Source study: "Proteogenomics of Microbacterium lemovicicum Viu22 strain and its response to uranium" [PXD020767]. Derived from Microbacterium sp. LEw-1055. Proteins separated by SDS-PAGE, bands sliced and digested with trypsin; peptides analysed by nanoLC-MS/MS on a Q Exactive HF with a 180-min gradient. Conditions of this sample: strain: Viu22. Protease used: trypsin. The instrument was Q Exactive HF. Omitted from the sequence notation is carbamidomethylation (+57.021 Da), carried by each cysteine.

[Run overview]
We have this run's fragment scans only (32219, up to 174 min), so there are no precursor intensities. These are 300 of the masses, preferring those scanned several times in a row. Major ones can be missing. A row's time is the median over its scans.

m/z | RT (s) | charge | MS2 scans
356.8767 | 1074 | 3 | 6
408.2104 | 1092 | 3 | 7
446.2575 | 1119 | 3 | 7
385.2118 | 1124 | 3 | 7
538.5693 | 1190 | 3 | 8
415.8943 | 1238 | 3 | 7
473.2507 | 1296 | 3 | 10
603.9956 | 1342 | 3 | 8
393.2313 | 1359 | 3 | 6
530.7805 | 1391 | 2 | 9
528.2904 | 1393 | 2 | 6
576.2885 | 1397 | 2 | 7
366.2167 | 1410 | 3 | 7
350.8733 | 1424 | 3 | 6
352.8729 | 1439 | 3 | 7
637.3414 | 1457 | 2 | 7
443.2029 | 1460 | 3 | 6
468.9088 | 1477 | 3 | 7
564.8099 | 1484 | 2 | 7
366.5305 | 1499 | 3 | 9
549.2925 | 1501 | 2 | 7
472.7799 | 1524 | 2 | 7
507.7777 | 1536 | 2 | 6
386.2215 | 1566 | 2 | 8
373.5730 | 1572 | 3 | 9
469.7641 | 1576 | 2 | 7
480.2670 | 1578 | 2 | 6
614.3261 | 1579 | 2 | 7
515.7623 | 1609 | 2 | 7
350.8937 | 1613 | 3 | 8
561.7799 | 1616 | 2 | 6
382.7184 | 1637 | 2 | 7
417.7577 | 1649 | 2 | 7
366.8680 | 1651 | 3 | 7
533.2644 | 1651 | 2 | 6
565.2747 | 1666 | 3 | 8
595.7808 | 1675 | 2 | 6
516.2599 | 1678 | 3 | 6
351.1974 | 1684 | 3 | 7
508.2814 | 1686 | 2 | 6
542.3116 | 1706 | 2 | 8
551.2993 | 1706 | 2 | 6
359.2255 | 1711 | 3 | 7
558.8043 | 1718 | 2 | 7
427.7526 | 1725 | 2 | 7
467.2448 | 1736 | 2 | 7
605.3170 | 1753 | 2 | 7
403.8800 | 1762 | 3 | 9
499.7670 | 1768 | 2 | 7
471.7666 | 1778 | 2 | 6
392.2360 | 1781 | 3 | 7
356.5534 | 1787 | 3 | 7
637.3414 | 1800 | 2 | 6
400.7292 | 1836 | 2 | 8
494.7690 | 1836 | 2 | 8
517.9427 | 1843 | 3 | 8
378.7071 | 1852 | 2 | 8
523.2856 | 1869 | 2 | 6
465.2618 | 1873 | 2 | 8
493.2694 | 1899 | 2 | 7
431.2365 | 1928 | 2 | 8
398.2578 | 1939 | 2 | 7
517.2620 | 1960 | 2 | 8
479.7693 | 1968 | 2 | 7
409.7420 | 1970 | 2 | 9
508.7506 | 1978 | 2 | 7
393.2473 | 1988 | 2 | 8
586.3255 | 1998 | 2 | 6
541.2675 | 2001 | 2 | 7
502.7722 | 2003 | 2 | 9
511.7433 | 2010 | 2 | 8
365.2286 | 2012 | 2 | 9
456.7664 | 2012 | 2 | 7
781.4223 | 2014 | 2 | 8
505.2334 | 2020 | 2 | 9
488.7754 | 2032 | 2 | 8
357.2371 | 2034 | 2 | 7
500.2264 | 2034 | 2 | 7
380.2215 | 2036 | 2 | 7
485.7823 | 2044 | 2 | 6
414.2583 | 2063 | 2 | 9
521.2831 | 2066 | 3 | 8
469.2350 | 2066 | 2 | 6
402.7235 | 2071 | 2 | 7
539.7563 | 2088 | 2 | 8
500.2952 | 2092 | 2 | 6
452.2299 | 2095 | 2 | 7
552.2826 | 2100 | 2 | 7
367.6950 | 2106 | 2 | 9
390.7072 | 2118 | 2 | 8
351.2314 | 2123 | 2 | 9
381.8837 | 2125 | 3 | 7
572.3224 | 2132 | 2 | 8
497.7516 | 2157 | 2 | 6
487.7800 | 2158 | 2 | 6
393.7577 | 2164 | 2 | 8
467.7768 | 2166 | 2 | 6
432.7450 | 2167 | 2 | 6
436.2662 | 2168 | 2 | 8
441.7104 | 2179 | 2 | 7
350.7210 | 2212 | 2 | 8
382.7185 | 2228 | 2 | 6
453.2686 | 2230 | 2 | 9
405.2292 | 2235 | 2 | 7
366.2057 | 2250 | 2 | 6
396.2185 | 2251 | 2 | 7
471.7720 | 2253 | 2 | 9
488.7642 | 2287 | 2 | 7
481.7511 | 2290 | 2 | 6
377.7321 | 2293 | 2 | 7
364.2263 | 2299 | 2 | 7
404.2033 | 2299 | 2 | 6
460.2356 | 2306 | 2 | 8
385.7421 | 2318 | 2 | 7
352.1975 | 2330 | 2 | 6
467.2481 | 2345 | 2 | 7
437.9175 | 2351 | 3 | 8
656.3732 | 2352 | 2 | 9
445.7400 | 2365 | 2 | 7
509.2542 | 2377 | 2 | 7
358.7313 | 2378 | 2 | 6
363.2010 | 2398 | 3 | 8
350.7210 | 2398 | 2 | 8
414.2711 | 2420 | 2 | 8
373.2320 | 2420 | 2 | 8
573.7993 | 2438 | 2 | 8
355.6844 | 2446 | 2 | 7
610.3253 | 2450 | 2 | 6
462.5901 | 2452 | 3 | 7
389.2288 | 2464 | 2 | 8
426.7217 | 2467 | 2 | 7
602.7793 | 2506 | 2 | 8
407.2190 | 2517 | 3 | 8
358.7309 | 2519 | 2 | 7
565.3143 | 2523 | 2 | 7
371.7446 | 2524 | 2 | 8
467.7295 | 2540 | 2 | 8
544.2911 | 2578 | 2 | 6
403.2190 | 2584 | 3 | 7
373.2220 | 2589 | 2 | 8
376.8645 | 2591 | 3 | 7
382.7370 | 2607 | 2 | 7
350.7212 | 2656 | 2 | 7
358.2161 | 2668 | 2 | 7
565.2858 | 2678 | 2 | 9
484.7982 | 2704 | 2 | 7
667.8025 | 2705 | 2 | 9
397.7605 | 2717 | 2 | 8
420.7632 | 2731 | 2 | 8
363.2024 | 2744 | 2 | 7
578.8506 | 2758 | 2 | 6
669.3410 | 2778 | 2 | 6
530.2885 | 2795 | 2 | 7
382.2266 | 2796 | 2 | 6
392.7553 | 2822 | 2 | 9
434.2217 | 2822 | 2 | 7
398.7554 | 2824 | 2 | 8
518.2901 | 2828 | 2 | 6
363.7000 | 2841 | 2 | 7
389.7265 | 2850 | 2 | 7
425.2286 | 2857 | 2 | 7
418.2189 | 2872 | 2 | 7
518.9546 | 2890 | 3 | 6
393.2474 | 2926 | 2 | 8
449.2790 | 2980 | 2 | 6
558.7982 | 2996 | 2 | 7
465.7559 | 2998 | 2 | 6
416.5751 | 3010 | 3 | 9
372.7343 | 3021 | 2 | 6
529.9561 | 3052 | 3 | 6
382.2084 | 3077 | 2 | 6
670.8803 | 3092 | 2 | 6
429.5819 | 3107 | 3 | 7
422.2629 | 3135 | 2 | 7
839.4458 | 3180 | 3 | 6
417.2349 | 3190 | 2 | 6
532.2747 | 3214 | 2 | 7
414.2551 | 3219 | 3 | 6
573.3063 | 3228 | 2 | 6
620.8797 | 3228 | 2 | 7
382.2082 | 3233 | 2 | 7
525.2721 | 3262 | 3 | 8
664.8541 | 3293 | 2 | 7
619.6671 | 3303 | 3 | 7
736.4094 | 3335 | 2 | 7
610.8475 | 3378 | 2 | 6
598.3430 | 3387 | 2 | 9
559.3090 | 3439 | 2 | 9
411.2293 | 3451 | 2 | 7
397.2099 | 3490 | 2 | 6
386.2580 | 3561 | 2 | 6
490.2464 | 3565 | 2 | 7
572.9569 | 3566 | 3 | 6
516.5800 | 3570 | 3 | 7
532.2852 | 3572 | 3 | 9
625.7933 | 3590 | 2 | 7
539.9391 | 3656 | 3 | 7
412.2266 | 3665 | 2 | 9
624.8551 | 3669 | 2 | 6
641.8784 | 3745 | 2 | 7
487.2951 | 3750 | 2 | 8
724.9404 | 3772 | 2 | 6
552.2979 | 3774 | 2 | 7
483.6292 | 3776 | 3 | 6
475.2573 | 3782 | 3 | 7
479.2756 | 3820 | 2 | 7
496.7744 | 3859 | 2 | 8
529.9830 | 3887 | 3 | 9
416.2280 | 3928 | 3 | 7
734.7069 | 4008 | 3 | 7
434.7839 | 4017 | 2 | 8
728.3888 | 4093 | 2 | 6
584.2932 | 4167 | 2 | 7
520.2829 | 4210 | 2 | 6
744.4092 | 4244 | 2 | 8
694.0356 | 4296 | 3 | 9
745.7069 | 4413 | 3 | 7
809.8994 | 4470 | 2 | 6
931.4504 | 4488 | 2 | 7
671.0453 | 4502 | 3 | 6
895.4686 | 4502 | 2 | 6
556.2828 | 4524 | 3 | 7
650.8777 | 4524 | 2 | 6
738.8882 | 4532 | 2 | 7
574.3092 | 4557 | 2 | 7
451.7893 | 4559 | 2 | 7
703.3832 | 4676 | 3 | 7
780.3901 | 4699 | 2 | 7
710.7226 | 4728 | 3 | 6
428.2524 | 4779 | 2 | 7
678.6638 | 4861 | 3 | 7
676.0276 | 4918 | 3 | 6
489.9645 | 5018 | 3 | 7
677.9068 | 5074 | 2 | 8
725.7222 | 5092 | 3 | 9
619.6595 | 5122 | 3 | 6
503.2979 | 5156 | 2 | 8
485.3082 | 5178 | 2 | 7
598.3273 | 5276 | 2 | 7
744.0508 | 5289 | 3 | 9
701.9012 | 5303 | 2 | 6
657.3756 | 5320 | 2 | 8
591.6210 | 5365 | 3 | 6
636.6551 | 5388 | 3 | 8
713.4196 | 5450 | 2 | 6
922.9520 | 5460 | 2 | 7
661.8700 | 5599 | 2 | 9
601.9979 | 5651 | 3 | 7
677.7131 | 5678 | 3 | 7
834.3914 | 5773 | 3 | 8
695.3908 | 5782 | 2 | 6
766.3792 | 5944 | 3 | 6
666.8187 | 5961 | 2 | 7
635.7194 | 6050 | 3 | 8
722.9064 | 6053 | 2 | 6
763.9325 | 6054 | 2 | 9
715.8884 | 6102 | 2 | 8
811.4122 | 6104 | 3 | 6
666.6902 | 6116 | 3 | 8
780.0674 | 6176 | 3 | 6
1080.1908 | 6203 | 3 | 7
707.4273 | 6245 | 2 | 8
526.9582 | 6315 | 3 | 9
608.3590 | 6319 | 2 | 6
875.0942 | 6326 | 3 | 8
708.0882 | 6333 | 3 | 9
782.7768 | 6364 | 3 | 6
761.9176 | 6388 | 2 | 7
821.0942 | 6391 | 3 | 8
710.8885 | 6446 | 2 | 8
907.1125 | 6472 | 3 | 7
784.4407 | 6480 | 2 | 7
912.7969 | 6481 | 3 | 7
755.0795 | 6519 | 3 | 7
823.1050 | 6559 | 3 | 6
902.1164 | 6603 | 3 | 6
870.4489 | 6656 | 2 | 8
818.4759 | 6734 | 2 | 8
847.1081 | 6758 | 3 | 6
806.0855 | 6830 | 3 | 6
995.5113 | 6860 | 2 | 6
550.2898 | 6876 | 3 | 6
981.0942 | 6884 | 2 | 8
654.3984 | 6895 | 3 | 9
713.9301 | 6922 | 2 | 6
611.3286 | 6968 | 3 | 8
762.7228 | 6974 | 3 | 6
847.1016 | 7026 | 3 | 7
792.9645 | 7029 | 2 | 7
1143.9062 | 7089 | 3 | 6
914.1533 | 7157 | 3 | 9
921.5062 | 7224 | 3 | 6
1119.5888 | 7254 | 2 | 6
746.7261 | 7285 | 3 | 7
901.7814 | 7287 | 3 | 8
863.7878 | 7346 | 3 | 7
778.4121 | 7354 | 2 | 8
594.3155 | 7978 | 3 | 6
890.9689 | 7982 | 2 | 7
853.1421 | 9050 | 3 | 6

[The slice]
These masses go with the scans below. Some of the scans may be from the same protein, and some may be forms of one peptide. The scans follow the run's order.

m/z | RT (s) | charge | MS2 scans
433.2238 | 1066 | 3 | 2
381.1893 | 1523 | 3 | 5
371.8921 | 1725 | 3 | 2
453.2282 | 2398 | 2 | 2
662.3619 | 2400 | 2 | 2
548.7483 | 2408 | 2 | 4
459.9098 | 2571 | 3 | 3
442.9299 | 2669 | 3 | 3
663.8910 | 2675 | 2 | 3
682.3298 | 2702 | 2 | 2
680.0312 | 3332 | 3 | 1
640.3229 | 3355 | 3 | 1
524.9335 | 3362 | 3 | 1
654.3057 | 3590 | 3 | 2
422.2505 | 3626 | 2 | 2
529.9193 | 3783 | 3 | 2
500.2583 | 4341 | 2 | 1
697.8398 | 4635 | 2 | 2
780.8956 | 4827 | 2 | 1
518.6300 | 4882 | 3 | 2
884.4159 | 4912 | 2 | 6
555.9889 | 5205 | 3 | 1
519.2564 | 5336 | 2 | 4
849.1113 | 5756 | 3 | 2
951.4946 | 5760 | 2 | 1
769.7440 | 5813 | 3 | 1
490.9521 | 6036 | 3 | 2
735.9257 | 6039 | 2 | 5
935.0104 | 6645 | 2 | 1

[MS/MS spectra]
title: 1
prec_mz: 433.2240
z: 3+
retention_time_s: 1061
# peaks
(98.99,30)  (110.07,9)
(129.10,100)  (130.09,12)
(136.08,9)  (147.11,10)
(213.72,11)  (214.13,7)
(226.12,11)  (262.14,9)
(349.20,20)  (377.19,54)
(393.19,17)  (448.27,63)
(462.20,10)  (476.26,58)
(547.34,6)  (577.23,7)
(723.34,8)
Best match: RGYVVSDKMDK
Probability correct: 99%
Lower-ranked matches: none close
Ions assigned: 129.10 is y1-H2O | 448.27 is a4 | 476.26 is b4 | 377.19 is b3 | 349.20 is a3 | 130.09 is y1-NH3 | 147.11 is y1 | 462.20 is internal-SDKM | 262.14 is y2 | 136.08 is imm Y | 723.34 is y6 | 214.13 is b2

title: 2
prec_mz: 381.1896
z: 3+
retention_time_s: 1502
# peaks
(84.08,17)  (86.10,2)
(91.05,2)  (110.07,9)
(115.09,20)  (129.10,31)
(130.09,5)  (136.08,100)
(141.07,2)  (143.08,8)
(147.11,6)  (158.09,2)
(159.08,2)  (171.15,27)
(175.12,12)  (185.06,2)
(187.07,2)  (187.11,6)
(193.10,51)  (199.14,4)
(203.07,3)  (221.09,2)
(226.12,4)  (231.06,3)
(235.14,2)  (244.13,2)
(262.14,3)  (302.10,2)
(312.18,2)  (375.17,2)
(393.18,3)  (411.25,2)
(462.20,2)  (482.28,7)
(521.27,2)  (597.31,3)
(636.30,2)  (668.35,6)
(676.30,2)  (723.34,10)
Compared with scan 1, the neutral mass is about 156.10 Da lighter. Shared peaks include scan 1's y1, y2 and y6. Moved by the same mass: scan 1's b3 to 221.09 (b2 here).
Best match: GYVVSDKMDK
Probability correct: 99%
Lower-ranked matches: none close
Ions assigned: 136.08 is imm Y | 193.10 is a2 | 129.10 is y1-H2O | 171.15 is internal-VV-CO | 84.08 is imm K-NH3 | 723.34 is y6 | 187.11 is internal-VS | 147.11 is y1 | 130.09 is y1-NH3 | 199.14 is internal-VV | 203.07 is internal-SD | 393.18 is y3 | 262.14 is y2 | 221.09 is b2 | 521.27 is y4 | 185.06 is internal-SD-H2O | 244.13 is y2-H2O | 462.20 is internal-SDKM | 636.30 is y5 | 375.17 is y3-H2O
Likely co-fragmented peptide: AADDVADAVHR [z=3] - 143.08 is b2 | 175.12 is y1 | 312.18 is y2 | 411.25 is y3 | 482.28 is y4 | 597.31 is y5 | 668.35 is y6

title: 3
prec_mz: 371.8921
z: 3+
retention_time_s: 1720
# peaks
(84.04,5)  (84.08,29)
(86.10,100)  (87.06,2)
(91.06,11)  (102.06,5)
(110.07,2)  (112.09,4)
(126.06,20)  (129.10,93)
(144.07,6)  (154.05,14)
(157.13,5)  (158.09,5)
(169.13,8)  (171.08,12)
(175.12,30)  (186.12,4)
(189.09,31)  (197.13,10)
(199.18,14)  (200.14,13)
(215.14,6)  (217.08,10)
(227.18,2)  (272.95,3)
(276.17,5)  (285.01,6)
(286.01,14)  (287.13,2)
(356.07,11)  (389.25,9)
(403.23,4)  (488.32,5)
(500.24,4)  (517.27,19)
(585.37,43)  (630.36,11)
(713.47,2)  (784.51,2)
Best match: SEIAKPVLTR
Probability correct: 99%
Lower-ranked matches: none close
Ions assigned: 86.10 is imm L/I | 585.37 is y5 | 189.09 is a2 | 175.12 is y1 | 84.08 is imm K-NH3 | 200.14 is internal-AK | 217.08 is b2 | 197.13 is internal-PV | 389.25 is y3 | 169.13 is internal-PV-CO | 215.14 is internal-LT | 102.06 is imm E | 276.17 is y2 | 158.09 is y1-NH3 | 84.04 is imm E-H2O | 488.32 is y4 | 112.09 is imm R-NH3 | 186.12 is y3-H2O++ | 784.51 is y7 | 713.47 is y6

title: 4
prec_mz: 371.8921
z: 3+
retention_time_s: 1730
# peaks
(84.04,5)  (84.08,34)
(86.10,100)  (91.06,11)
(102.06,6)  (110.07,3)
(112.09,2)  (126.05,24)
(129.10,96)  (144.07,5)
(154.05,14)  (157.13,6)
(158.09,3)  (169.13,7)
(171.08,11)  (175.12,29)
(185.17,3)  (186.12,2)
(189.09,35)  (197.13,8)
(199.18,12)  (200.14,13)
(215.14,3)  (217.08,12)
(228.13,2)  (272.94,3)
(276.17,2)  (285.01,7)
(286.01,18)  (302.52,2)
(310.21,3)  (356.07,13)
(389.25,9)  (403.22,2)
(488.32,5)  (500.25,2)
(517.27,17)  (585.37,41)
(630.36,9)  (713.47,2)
The same precursor as scan 3 and at about the same time. Shared peaks include scan 3's b2, y1, y2, y3, y4, y5 and y6.
Best match: SEIAKPVLTR
Probability correct: 99%
Lower-ranked matches: none close
Ions assigned: 86.10 is imm L/I | 585.37 is y5 | 189.09 is a2 | 84.08 is imm K-NH3 | 175.12 is y1 | 200.14 is internal-AK | 217.08 is b2 | 389.25 is y3 | 197.13 is internal-PV | 169.13 is internal-PV-CO | 102.06 is imm E | 488.32 is y4 | 84.04 is imm E-H2O | 215.14 is internal-LT | 158.09 is y1-NH3 | 310.21 is internal-PVL | 276.17 is y2 | 713.47 is y6 | 186.12 is y3-H2O++ | 112.09 is imm R-NH3

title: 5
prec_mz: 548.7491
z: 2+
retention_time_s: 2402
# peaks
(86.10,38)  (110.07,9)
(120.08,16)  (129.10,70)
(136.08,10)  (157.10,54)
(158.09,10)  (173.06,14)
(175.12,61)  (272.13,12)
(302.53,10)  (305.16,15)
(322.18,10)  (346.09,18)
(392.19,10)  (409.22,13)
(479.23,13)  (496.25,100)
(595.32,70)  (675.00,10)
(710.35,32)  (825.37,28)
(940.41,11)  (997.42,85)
Best match: VGDDDVSSFR
Probability correct: 99%
Lower-ranked matches: none close
Ions assigned: 496.25 is y4 | 997.42 is y9 | 129.10 is a2 | 595.32 is y5 | 175.12 is y1 | 157.10 is b2 | 710.35 is y6 | 825.37 is y7 | 346.09 is internal-DDD | 120.08 is imm F | 305.16 is y2-NH3 | 173.06 is internal-GD | 479.23 is y4-NH3 | 409.22 is y3 | 272.13 is b3 | 940.41 is y8 | 322.18 is y2 | 158.09 is y1-NH3 | 392.19 is y3-NH3

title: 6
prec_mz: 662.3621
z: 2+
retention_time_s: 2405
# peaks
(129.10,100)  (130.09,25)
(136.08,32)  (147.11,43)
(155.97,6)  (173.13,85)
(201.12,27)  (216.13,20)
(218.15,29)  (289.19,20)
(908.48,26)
Best match: SLSKDELYVAAK
Probability correct: 90%
Lower-ranked matches: none close
Ions assigned: 129.10 is y1-H2O | 173.13 is a2 | 147.11 is y1 | 136.08 is imm Y | 218.15 is y2 | 201.12 is b2 | 908.48 is y8 | 130.09 is y1-NH3 | 289.19 is y3 | 216.13 is internal-SK

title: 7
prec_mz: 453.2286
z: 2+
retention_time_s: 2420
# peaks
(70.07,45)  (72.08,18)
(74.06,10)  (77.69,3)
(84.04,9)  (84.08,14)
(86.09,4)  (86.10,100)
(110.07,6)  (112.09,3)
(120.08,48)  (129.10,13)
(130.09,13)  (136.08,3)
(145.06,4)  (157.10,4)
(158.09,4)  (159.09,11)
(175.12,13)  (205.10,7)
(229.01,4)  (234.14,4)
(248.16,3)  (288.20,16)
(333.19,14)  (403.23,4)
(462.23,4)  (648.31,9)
Best match: SGIWEGTR
Probability correct: 99%
Lower-ranked matches: none close
Ions assigned: 86.10 is imm L/I | 333.19 is y3 | 175.12 is y1 | 159.09 is imm W | 74.06 is imm T | 84.04 is imm E-H2O | 648.31 is y5 | 145.06 is b2 | 462.23 is y4 | 158.09 is y1-NH3 | 112.09 is imm R-NH3

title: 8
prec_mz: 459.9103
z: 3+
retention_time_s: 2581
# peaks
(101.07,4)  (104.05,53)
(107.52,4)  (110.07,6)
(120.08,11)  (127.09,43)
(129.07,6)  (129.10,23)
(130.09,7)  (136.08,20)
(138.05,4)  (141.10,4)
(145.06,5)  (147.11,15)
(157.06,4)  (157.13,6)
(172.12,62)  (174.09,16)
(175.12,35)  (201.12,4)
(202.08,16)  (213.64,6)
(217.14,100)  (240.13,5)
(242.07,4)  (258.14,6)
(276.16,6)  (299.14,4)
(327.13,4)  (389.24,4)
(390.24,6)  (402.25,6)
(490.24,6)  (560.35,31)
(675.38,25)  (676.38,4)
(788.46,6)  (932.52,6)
Best match: MINSGSLDGLSKR
Probability correct: 99%
Lower-ranked matches: none close
Ions assigned: 217.14 is a2 | 104.05 is imm M | 175.12 is y1 | 560.35 is y5 | 675.38 is y6 | 202.08 is internal-NS | 174.09 is internal-NS-CO | 258.14 is internal-GSL | 932.52 is y9 | 390.24 is y3 | 788.46 is y7 | 240.13 is internal-GSL-H2O | 145.06 is internal-SG | 201.12 is internal-SL

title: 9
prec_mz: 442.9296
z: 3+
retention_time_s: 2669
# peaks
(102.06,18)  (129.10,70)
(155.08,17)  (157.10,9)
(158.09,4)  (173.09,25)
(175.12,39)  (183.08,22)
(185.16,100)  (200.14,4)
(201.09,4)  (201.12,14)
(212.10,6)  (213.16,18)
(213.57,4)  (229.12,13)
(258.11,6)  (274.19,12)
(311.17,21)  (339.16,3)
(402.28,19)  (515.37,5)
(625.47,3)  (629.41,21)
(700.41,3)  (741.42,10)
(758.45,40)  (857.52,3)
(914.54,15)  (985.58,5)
Best match: LVEAGVENIKVR
Probability correct: 99%
Lower-ranked matches: none close
Ions assigned: 185.16 is a2 | 129.10 is internal-GV-CO | 758.45 is y6 | 175.12 is y1 | 173.09 is internal-EA-CO | 183.08 is internal-EA-H2O | 629.41 is y5 | 402.28 is y3 | 213.16 is b2 | 102.06 is imm E | 914.54 is y8 | 201.12 is internal-VE-CO | 229.12 is internal-VE | 274.19 is y2 | 741.42 is y6-NH3 | 157.10 is internal-GV | 258.11 is internal-EAG | 515.37 is y4 | 985.58 is y9 | 201.09 is internal-EA | 158.09 is y1-NH3 | 857.52 is y7

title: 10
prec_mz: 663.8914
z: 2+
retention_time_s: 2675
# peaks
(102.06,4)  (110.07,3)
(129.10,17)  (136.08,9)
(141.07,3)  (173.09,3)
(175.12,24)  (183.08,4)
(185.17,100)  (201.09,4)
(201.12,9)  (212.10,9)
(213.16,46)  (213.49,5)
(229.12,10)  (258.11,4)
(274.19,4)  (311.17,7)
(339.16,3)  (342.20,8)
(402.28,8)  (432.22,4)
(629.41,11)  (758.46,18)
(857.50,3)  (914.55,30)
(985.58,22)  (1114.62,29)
Same neutral mass as scan 9, in a different charge state and at about the same time. Recurring here: that scan's y1, y2, y3, y5, y6, y7, y8 and y9.
Best match: LVEAGVENIKVR
Probability correct: 99%
Lower-ranked matches: none close
Ions assigned: 185.17 is a2 | 213.16 is b2 | 914.55 is y8 | 1114.62 is y10 | 175.12 is y1 | 985.58 is y9 | 758.46 is y6 | 629.41 is y5 | 229.12 is internal-VE | 201.12 is internal-VE-CO | 402.28 is y3 | 342.20 is b3 | 274.19 is y2 | 102.06 is imm E | 258.11 is internal-EAG | 183.08 is internal-EA-H2O | 201.09 is internal-EA | 173.09 is internal-EA-CO | 857.50 is y7

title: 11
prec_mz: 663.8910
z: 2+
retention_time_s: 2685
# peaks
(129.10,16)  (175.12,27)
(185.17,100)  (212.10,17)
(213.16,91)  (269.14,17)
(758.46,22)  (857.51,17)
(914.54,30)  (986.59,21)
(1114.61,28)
The same neutral mass as scan 9, in a different charge state and at about the same time. The peaks in common include scan 9's b2, y1, y6, y7 and y8.
Best match: LVEAGVENIKVR
Probability correct: 90%
Lower-ranked matches: none close
Ions assigned: 185.17 is a2 | 213.16 is b2 | 914.54 is y8 | 1114.61 is y10 | 175.12 is y1 | 758.46 is y6 | 857.51 is y7

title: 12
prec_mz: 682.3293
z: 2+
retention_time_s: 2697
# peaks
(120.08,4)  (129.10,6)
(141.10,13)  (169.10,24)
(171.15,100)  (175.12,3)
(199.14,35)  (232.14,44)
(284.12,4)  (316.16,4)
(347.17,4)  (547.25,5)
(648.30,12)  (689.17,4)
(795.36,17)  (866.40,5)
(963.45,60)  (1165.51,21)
Best match: VVSDPAFTAEDGR
Probability correct: 99%
Lower-ranked matches: none close
Ions assigned: 171.15 is a2 | 963.45 is y9 | 232.14 is y2 | 199.14 is b2 | 169.10 is internal-PA | 1165.51 is y11 | 795.36 is y7 | 141.10 is internal-PA-CO | 648.30 is y6 | 866.40 is y8 | 547.25 is y5 | 284.12 is internal-DPA | 347.17 is y3 | 120.08 is imm F | 316.16 is internal-PAF | 175.12 is y1

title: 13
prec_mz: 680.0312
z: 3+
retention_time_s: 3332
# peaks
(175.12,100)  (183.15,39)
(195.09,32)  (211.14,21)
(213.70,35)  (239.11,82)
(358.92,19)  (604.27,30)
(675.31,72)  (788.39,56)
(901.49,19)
Best match: THTTQKVPIMLIAGEQDR
Probability correct: 80%
Lower-ranked matches: THTTQKVPLMLIAGEQDR, probability 10%
The sequence fits with Ile and with Leu.
Ions assigned for the leading candidate: 175.12 is y1 | 239.11 is b2 | 675.31 is y6 | 788.39 is y7 | 183.15 is internal-PI-CO | 604.27 is y5 | 211.14 is internal-PI

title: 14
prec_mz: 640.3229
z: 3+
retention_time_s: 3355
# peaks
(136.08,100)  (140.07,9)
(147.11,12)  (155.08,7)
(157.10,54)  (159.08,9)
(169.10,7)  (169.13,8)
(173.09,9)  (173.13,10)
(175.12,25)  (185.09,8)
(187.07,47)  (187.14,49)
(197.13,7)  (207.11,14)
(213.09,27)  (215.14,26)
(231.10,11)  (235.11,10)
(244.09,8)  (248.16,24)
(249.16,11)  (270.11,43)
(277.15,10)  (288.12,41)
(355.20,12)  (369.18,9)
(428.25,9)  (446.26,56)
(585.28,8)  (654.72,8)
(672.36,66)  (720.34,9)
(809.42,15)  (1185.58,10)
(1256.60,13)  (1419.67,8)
Best match: VGETLYATQFHPEPTTK
Probability correct: 99%
Lower-ranked matches: none close
Ions assigned: 136.08 is imm Y | 672.36 is y6 | 446.26 is y4 | 157.10 is b2 | 187.14 is internal-TL-CO | 187.07 is internal-GE | 270.11 is internal-GET-H2O | 288.12 is internal-GET | 213.09 is internal-ET-H2O | 215.14 is internal-TL | 248.16 is y2 | 809.42 is y7 | 207.11 is internal-YA-CO | 147.11 is y1 | 249.16 is internal-LY-CO | 231.10 is internal-ET | 235.11 is internal-YA | 277.15 is internal-LY | 1185.58 is y10 | 159.08 is internal-GE-CO | 428.25 is y4-H2O | 369.18 is b4-H2O | 173.09 is internal-AT | 1419.67 is y12 | 197.13 is internal-TL-H2O | 155.08 is internal-AT-H2O

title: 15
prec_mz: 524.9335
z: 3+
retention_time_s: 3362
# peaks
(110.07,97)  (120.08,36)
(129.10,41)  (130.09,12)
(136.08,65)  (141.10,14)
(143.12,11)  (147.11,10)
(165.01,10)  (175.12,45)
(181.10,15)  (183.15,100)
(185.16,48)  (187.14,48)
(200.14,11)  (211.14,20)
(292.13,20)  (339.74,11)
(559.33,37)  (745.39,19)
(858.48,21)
Best match: unassigned

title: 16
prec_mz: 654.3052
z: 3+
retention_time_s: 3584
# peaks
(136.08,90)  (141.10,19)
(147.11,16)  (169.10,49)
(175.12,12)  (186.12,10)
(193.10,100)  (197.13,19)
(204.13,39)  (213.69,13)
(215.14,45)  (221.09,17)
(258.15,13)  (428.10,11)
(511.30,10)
Best match: GYQPALDDEADQFHAVGK
Probability correct: 60%
Lower-ranked matches: none close
Ions assigned: 193.10 is a2 | 136.08 is imm Y | 169.10 is internal-PA | 204.13 is y2 | 141.10 is internal-PA-CO | 221.09 is b2 | 147.11 is y1 | 511.30 is y5 | 186.12 is y2-H2O

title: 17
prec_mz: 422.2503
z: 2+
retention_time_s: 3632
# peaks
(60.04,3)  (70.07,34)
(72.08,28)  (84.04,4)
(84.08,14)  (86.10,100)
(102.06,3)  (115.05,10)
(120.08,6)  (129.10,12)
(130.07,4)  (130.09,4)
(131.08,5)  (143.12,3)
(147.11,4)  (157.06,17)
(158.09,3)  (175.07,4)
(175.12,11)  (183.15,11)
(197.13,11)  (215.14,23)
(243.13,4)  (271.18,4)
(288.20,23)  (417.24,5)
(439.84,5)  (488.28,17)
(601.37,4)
Best match: ELLAELR
Probability correct: 99%
Lower-ranked matches: none close
Ions assigned: 86.10 is imm L/I | 215.14 is a2 | 288.20 is y2 | 488.28 is y4 | 175.12 is y1 | 417.24 is y3 | 271.18 is y2-NH3 | 243.13 is b2 | 84.04 is imm E-H2O | 601.37 is y5 | 158.09 is y1-NH3 | 102.06 is a1

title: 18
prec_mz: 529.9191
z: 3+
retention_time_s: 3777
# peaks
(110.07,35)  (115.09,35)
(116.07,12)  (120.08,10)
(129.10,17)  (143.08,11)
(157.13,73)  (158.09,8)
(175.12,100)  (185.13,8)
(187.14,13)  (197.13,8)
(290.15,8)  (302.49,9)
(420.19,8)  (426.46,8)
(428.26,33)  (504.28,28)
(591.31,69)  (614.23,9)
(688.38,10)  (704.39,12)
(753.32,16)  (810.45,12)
Best match: AAGHTAEDMLSTLDR
Probability correct: 99%
Lower-ranked matches: none close
Ions assigned: 175.12 is y1 | 591.31 is y5 | 110.07 is imm H | 115.09 is a2 | 504.28 is y4 | 753.32 is b8 | 704.39 is y6 | 143.08 is b2 | 290.15 is y2 | 420.19 is b5-H2O | 158.09 is y1-NH3

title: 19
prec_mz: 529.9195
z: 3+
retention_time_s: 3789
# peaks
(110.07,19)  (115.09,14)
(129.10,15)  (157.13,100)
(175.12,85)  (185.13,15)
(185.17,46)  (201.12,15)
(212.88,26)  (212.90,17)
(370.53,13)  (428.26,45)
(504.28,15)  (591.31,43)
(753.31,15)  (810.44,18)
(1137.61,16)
Same precursor as scan 18 and at about the same time. The peaks in common include scan 18's b8, y1, y4 and y5.
Best match: AAGHTAEDMLSTLDR
Probability correct: 90%
Lower-ranked matches: none close
Ions assigned: 175.12 is y1 | 591.31 is y5 | 110.07 is imm H | 504.28 is y4 | 753.31 is b8 | 115.09 is a2

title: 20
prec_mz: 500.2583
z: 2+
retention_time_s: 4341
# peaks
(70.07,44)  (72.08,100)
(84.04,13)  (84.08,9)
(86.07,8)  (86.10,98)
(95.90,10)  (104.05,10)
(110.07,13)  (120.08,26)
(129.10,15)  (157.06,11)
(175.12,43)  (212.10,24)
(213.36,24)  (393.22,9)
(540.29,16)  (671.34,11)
Best match: QTVMFAFR
Probability correct: 99%
Lower-ranked matches: none close
Ions assigned: 72.08 is imm V | 175.12 is y1 | 120.08 is imm F | 212.10 is b2-H2O | 540.29 is y4 | 84.04 is imm Q-NH3 | 671.34 is y5 | 104.05 is imm M | 393.22 is y3

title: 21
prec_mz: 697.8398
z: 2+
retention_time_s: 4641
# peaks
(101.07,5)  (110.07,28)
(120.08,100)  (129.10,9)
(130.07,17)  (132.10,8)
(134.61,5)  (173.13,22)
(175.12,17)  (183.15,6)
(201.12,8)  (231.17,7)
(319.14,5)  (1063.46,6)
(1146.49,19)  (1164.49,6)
Best match: FGNADRWSETVI
Probability correct: 90%
Lower-ranked matches: none close
Ions assigned: 120.08 is imm F | 173.13 is internal-TV-CO | 1146.49 is b10-H2O | 132.10 is y1 | 201.12 is internal-TV | 231.17 is y2 | 1063.46 is b9 | 1164.49 is b10 | 319.14 is b3

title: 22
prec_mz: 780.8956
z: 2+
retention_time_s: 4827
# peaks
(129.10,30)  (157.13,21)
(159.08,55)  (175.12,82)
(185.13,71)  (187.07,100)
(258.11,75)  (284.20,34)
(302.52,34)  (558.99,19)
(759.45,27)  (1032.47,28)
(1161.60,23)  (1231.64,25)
Best match: DAAAASAENPFAVVAR at M+1
Probability correct: 90%
Lower-ranked matches: none close
Ions assigned: 187.07 is b2 | 175.12 is y1 | 258.11 is b3 | 159.08 is a2 | 759.45 is y7 | 1231.64 is y12

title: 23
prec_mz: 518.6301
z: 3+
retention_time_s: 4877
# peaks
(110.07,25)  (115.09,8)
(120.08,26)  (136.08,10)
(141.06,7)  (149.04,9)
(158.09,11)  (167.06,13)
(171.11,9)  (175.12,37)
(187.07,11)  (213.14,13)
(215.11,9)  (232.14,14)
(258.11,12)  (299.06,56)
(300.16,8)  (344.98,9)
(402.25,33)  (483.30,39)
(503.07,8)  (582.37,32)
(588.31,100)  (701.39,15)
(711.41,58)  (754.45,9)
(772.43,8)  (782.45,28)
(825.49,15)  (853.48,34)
Best match: RGVGLVEAALGEAVGR
Probability correct: 99%
Lower-ranked matches: none close
Ions assigned: 588.31 is y6 | 711.41 is b7 | 483.30 is b5 | 175.12 is y1 | 853.48 is b9 | 402.25 is y4 | 582.37 is b6 | 782.45 is b8 | 825.49 is a9 | 701.39 is y7 | 232.14 is y2 | 258.11 is internal-GEA | 158.09 is y1-NH3 | 187.07 is internal-GE | 171.11 is internal-GL | 215.11 is y2-NH3 | 754.45 is a8 | 772.43 is y8 | 300.16 is internal-VEA

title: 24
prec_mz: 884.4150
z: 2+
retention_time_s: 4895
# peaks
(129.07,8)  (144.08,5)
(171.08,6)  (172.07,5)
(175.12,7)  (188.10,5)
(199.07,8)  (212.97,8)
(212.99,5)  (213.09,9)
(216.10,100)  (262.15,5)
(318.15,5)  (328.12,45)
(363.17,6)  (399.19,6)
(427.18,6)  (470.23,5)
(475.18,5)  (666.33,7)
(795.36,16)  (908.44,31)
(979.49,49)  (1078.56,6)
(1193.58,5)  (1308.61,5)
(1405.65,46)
Best match: TNFPDDVAIESSMVSR
Probability correct: 99%
Lower-ranked matches: none close
Ions assigned: 216.10 is b2 | 979.49 is y9 | 1405.65 is y13 | 328.12 is internal-PDD | 908.44 is y8 | 795.36 is y7 | 213.09 is internal-PD | 199.07 is b2-NH3 | 175.12 is y1 | 666.33 is y6 | 1078.56 is y10 | 427.18 is internal-PDDV | 363.17 is b3 | 262.15 is y2 | 1308.61 is y12 | 1193.58 is y11 | 188.10 is a2 | 318.15 is internal-SMV | 475.18 is internal-FPDD

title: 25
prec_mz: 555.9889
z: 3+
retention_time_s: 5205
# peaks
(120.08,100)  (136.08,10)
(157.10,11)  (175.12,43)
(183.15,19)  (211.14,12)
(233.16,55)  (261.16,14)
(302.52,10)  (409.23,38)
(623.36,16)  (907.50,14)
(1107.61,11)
Best match: LFSPITVNGLTIPHR at M+1
Probability correct: 90%
Lower-ranked matches: none close
Ions assigned: 120.08 is imm F | 233.16 is a2 | 175.12 is y1 | 409.23 is y3 | 183.15 is internal-PI-CO | 623.36 is y5 | 907.50 is y8 | 261.16 is b2 | 211.14 is internal-PI | 1107.61 is y10

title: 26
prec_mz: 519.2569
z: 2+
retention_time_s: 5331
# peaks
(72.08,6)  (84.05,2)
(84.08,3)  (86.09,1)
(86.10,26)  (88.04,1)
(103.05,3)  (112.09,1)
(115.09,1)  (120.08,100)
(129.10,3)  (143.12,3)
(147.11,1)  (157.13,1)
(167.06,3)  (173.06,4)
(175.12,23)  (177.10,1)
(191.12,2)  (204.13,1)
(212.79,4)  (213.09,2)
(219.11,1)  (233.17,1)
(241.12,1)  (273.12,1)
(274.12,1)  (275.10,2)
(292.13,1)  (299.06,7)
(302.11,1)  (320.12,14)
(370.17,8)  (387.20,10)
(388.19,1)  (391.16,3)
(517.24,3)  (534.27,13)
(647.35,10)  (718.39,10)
Best match: DGFALFPDR
Probability correct: 99%
Lower-ranked matches: none close
Ions assigned: 120.08 is imm F | 86.10 is imm L/I | 175.12 is y1 | 320.12 is b3 | 534.27 is y4 | 647.35 is y5 | 387.20 is y3 | 718.39 is y6 | 370.17 is y3-NH3 | 173.06 is b2 | 391.16 is b4 | 517.24 is y4-NH3 | 191.12 is internal-FA-CO | 213.09 is internal-PD | 112.09 is imm R-NH3 | 302.11 is b3-H2O | 292.13 is a3 | 219.11 is internal-FA | 88.04 is a1 | 273.12 is y2-NH3

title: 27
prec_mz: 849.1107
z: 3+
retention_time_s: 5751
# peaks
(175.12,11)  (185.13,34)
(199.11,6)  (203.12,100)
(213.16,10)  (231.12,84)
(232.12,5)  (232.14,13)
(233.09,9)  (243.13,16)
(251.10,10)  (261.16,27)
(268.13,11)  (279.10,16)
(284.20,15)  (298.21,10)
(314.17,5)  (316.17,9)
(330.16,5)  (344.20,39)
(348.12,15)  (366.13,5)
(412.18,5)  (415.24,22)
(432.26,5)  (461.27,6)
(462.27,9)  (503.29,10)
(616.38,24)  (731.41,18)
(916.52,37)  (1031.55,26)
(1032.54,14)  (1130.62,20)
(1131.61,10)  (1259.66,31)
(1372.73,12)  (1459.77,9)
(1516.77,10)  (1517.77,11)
Best match: MVLALESPTSGSIEVDGKDIASLGR
Probability correct: 99%
Lower-ranked matches: none close
Ions assigned: 203.12 is a2 | 231.12 is b2 | 344.20 is b3 | 916.52 is y9 | 185.13 is internal-LA | 1259.66 is y12 | 1031.55 is y10 | 616.38 is y6 | 415.24 is b4 | 1130.62 is y11 | 731.41 is y7 | 243.13 is internal-LE | 284.20 is internal-VLA | 232.14 is y2 | 1372.73 is y13 | 175.12 is y1 | 503.29 is y5 | 213.16 is internal-VL | 298.21 is internal-LAL | 1459.77 is y14 | 199.11 is internal-PT | 432.26 is y4 | 314.17 is internal-ALE | 330.16 is internal-LES | 232.12 is b2 isotope

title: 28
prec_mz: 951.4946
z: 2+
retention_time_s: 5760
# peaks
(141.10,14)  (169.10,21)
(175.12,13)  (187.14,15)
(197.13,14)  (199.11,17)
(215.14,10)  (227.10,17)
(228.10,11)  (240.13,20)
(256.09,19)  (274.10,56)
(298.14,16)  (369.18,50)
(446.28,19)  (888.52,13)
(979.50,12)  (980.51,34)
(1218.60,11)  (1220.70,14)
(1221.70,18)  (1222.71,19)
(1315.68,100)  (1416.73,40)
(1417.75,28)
Best match: DGTLVTPQSDSILEGITR
Probability correct: 75%
Lower-ranked matches: DGTIVTPQSDSILEGITR, probability 10%
The sequence fits with Ile and with Leu.
Ions assigned for the leading candidate: 1315.68 is y12 | 274.10 is b3 | 369.18 is b4-H2O | 1416.73 is y13 | 446.28 is y4 | 256.09 is b3-H2O | 199.11 is internal-TP | 187.14 is internal-TL-CO | 197.13 is internal-TL-H2O | 175.12 is y1 | 888.52 is y8 | 215.14 is internal-TL

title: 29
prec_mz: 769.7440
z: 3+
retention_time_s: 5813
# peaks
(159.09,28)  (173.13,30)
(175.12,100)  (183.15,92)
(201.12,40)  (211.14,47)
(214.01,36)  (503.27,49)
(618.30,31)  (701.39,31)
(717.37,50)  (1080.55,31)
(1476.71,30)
Best match: ISPLLIGHPSPDTYVVDAWAR
Probability correct: 90%
Lower-ranked matches: none close
Ions assigned: 175.12 is y1 | 183.15 is internal-PL-CO | 717.37 is y6 | 503.27 is y4 | 211.14 is internal-PL | 201.12 is b2 | 618.30 is y5 | 1080.55 is y9 | 173.13 is a2 | 1476.71 is y13 | 159.09 is imm W

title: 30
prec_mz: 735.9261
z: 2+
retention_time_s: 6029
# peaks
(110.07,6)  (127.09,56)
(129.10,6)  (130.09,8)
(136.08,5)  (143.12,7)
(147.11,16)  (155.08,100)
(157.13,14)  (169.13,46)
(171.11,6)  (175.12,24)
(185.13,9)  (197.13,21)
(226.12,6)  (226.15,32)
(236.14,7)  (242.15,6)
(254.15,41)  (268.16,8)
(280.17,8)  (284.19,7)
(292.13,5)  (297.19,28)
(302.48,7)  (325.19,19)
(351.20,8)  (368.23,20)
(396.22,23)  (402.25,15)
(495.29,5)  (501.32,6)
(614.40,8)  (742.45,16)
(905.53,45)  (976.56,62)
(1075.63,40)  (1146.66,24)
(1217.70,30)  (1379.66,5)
Best match: GPVAAVAYQLVGGLR
Probability correct: 99%
Lower-ranked matches: none close
Ions assigned: 155.08 is b2 | 976.56 is y9 | 127.09 is a2 | 169.13 is internal-PV-CO | 905.53 is y8 | 254.15 is b3 | 1075.63 is y10 | 226.15 is a3 | 1217.70 is y12 | 297.19 is a4 | 175.12 is y1 | 1146.66 is y11 | 396.22 is b5 | 197.13 is internal-PV | 368.23 is a5 | 325.19 is b4 | 742.45 is y7 | 402.25 is y4 | 614.40 is y6 | 268.16 is internal-PVA | 143.12 is internal-VA-CO | 236.14 is b3-H2O | 242.15 is internal-QL | 501.32 is y5 | 171.11 is internal-VA | 292.13 is internal-YQ | 495.29 is b6 | 136.08 is imm Y

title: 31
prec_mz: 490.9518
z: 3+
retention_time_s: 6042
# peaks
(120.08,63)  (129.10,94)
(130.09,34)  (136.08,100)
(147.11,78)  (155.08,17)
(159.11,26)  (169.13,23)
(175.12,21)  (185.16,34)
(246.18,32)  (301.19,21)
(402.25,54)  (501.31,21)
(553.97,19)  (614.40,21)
The same neutral mass as scan 30, at another charge and at about the same time. Shared peaks include that scan's b2, y1, y4, y5 and y6.
Best match: GPVAAVAYQLVGGLR
Probability correct: 90%
Lower-ranked matches: none close
Ions assigned: 136.08 is imm Y | 402.25 is y4 | 501.31 is y5 | 175.12 is y1 | 614.40 is y6 | 155.08 is b2

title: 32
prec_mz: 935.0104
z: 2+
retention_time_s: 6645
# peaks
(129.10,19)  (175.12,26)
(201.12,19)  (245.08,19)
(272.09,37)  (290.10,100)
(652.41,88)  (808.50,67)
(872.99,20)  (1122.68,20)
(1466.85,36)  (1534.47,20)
Best match: SSDIPTFAELGVPAPLVR
Probability correct: 90%
Lower-ranked matches: none close
Ions assigned: 290.10 is b3 | 652.41 is y6 | 808.50 is y8 | 272.09 is b3-H2O | 1466.85 is y14 | 175.12 is y1

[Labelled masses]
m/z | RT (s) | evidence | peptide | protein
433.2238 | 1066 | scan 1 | RGYVVSDKMDK | rpsQ
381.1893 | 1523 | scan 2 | GYVVSDKMDK | rpsQ
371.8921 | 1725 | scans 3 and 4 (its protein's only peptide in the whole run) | SEIAKPVLTR | Uroporphyrinogen-III synthase (A0A2T7WXM6) (rests on one peptide)
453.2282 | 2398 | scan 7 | SGIWEGTR | -
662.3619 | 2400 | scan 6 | SLSKDELYVAAK | -
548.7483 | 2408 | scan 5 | VGDDDVSSFR | -
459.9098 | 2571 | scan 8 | MINSGSLDGLSKR | -
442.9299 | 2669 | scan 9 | LVEAGVENIKVR | -
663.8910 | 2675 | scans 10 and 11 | LVEAGVENIKVR | -
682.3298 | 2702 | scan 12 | VVSDPAFTAEDGR | -
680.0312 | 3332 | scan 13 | THTTQKVPIMLIAGEQDR (I or L uncertain) | thrS
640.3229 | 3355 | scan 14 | VGETLYATQFHPEPTTK | -
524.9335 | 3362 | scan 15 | unknown | -
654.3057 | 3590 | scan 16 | GYQPALDDEADQFHAVGK (uncertain) | -
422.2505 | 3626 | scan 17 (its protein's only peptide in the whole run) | ELLAELR | Response regulator (A0AAJ6APU4) (rests on one peptide)
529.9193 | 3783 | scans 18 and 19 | AAGHTAEDMLSTLDR | -
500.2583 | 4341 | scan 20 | QTVMFAFR | -
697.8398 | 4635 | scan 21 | FGNADRWSETVI | -
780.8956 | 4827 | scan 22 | DAAAASAENPFAVVAR at M+1 | -
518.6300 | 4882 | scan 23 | RGVGLVEAALGEAVGR | -
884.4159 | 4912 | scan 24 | TNFPDDVAIESSMVSR | -
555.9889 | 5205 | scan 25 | LFSPITVNGLTIPHR at M+1 | -
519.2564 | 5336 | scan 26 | DGFALFPDR | thrS
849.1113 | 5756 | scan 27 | MVLALESPTSGSIEVDGKDIASLGR | -
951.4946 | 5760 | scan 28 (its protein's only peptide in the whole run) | DGTLVTPQSDSILEGITR (I or L uncertain) | branched-chain-amino-acid transaminase (A0A2T7WU82) (rests on one peptide)
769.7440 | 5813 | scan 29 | ISPLLIGHPSPDTYVVDAWAR | -
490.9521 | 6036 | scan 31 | GPVAAVAYQLVGGLR | -
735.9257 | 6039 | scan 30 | GPVAAVAYQLVGGLR | -
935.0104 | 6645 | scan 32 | SSDIPTFAELGVPAPLVR | -

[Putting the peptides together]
- Scans 1 and 2: 2 peptides of Small ribosomal subunit protein uS17 (rpsQ, A0A147EWD8, Microbacterium testaceum). These scans cover residues 36-46 of its 110 residues.
- Scans 13 and 26: 2 peptides of Threonine--tRNA ligase (thrS, A0A147F646, Microbacterium testaceum). These scans cover residues 7-15 and 605-622 of its 666 residues.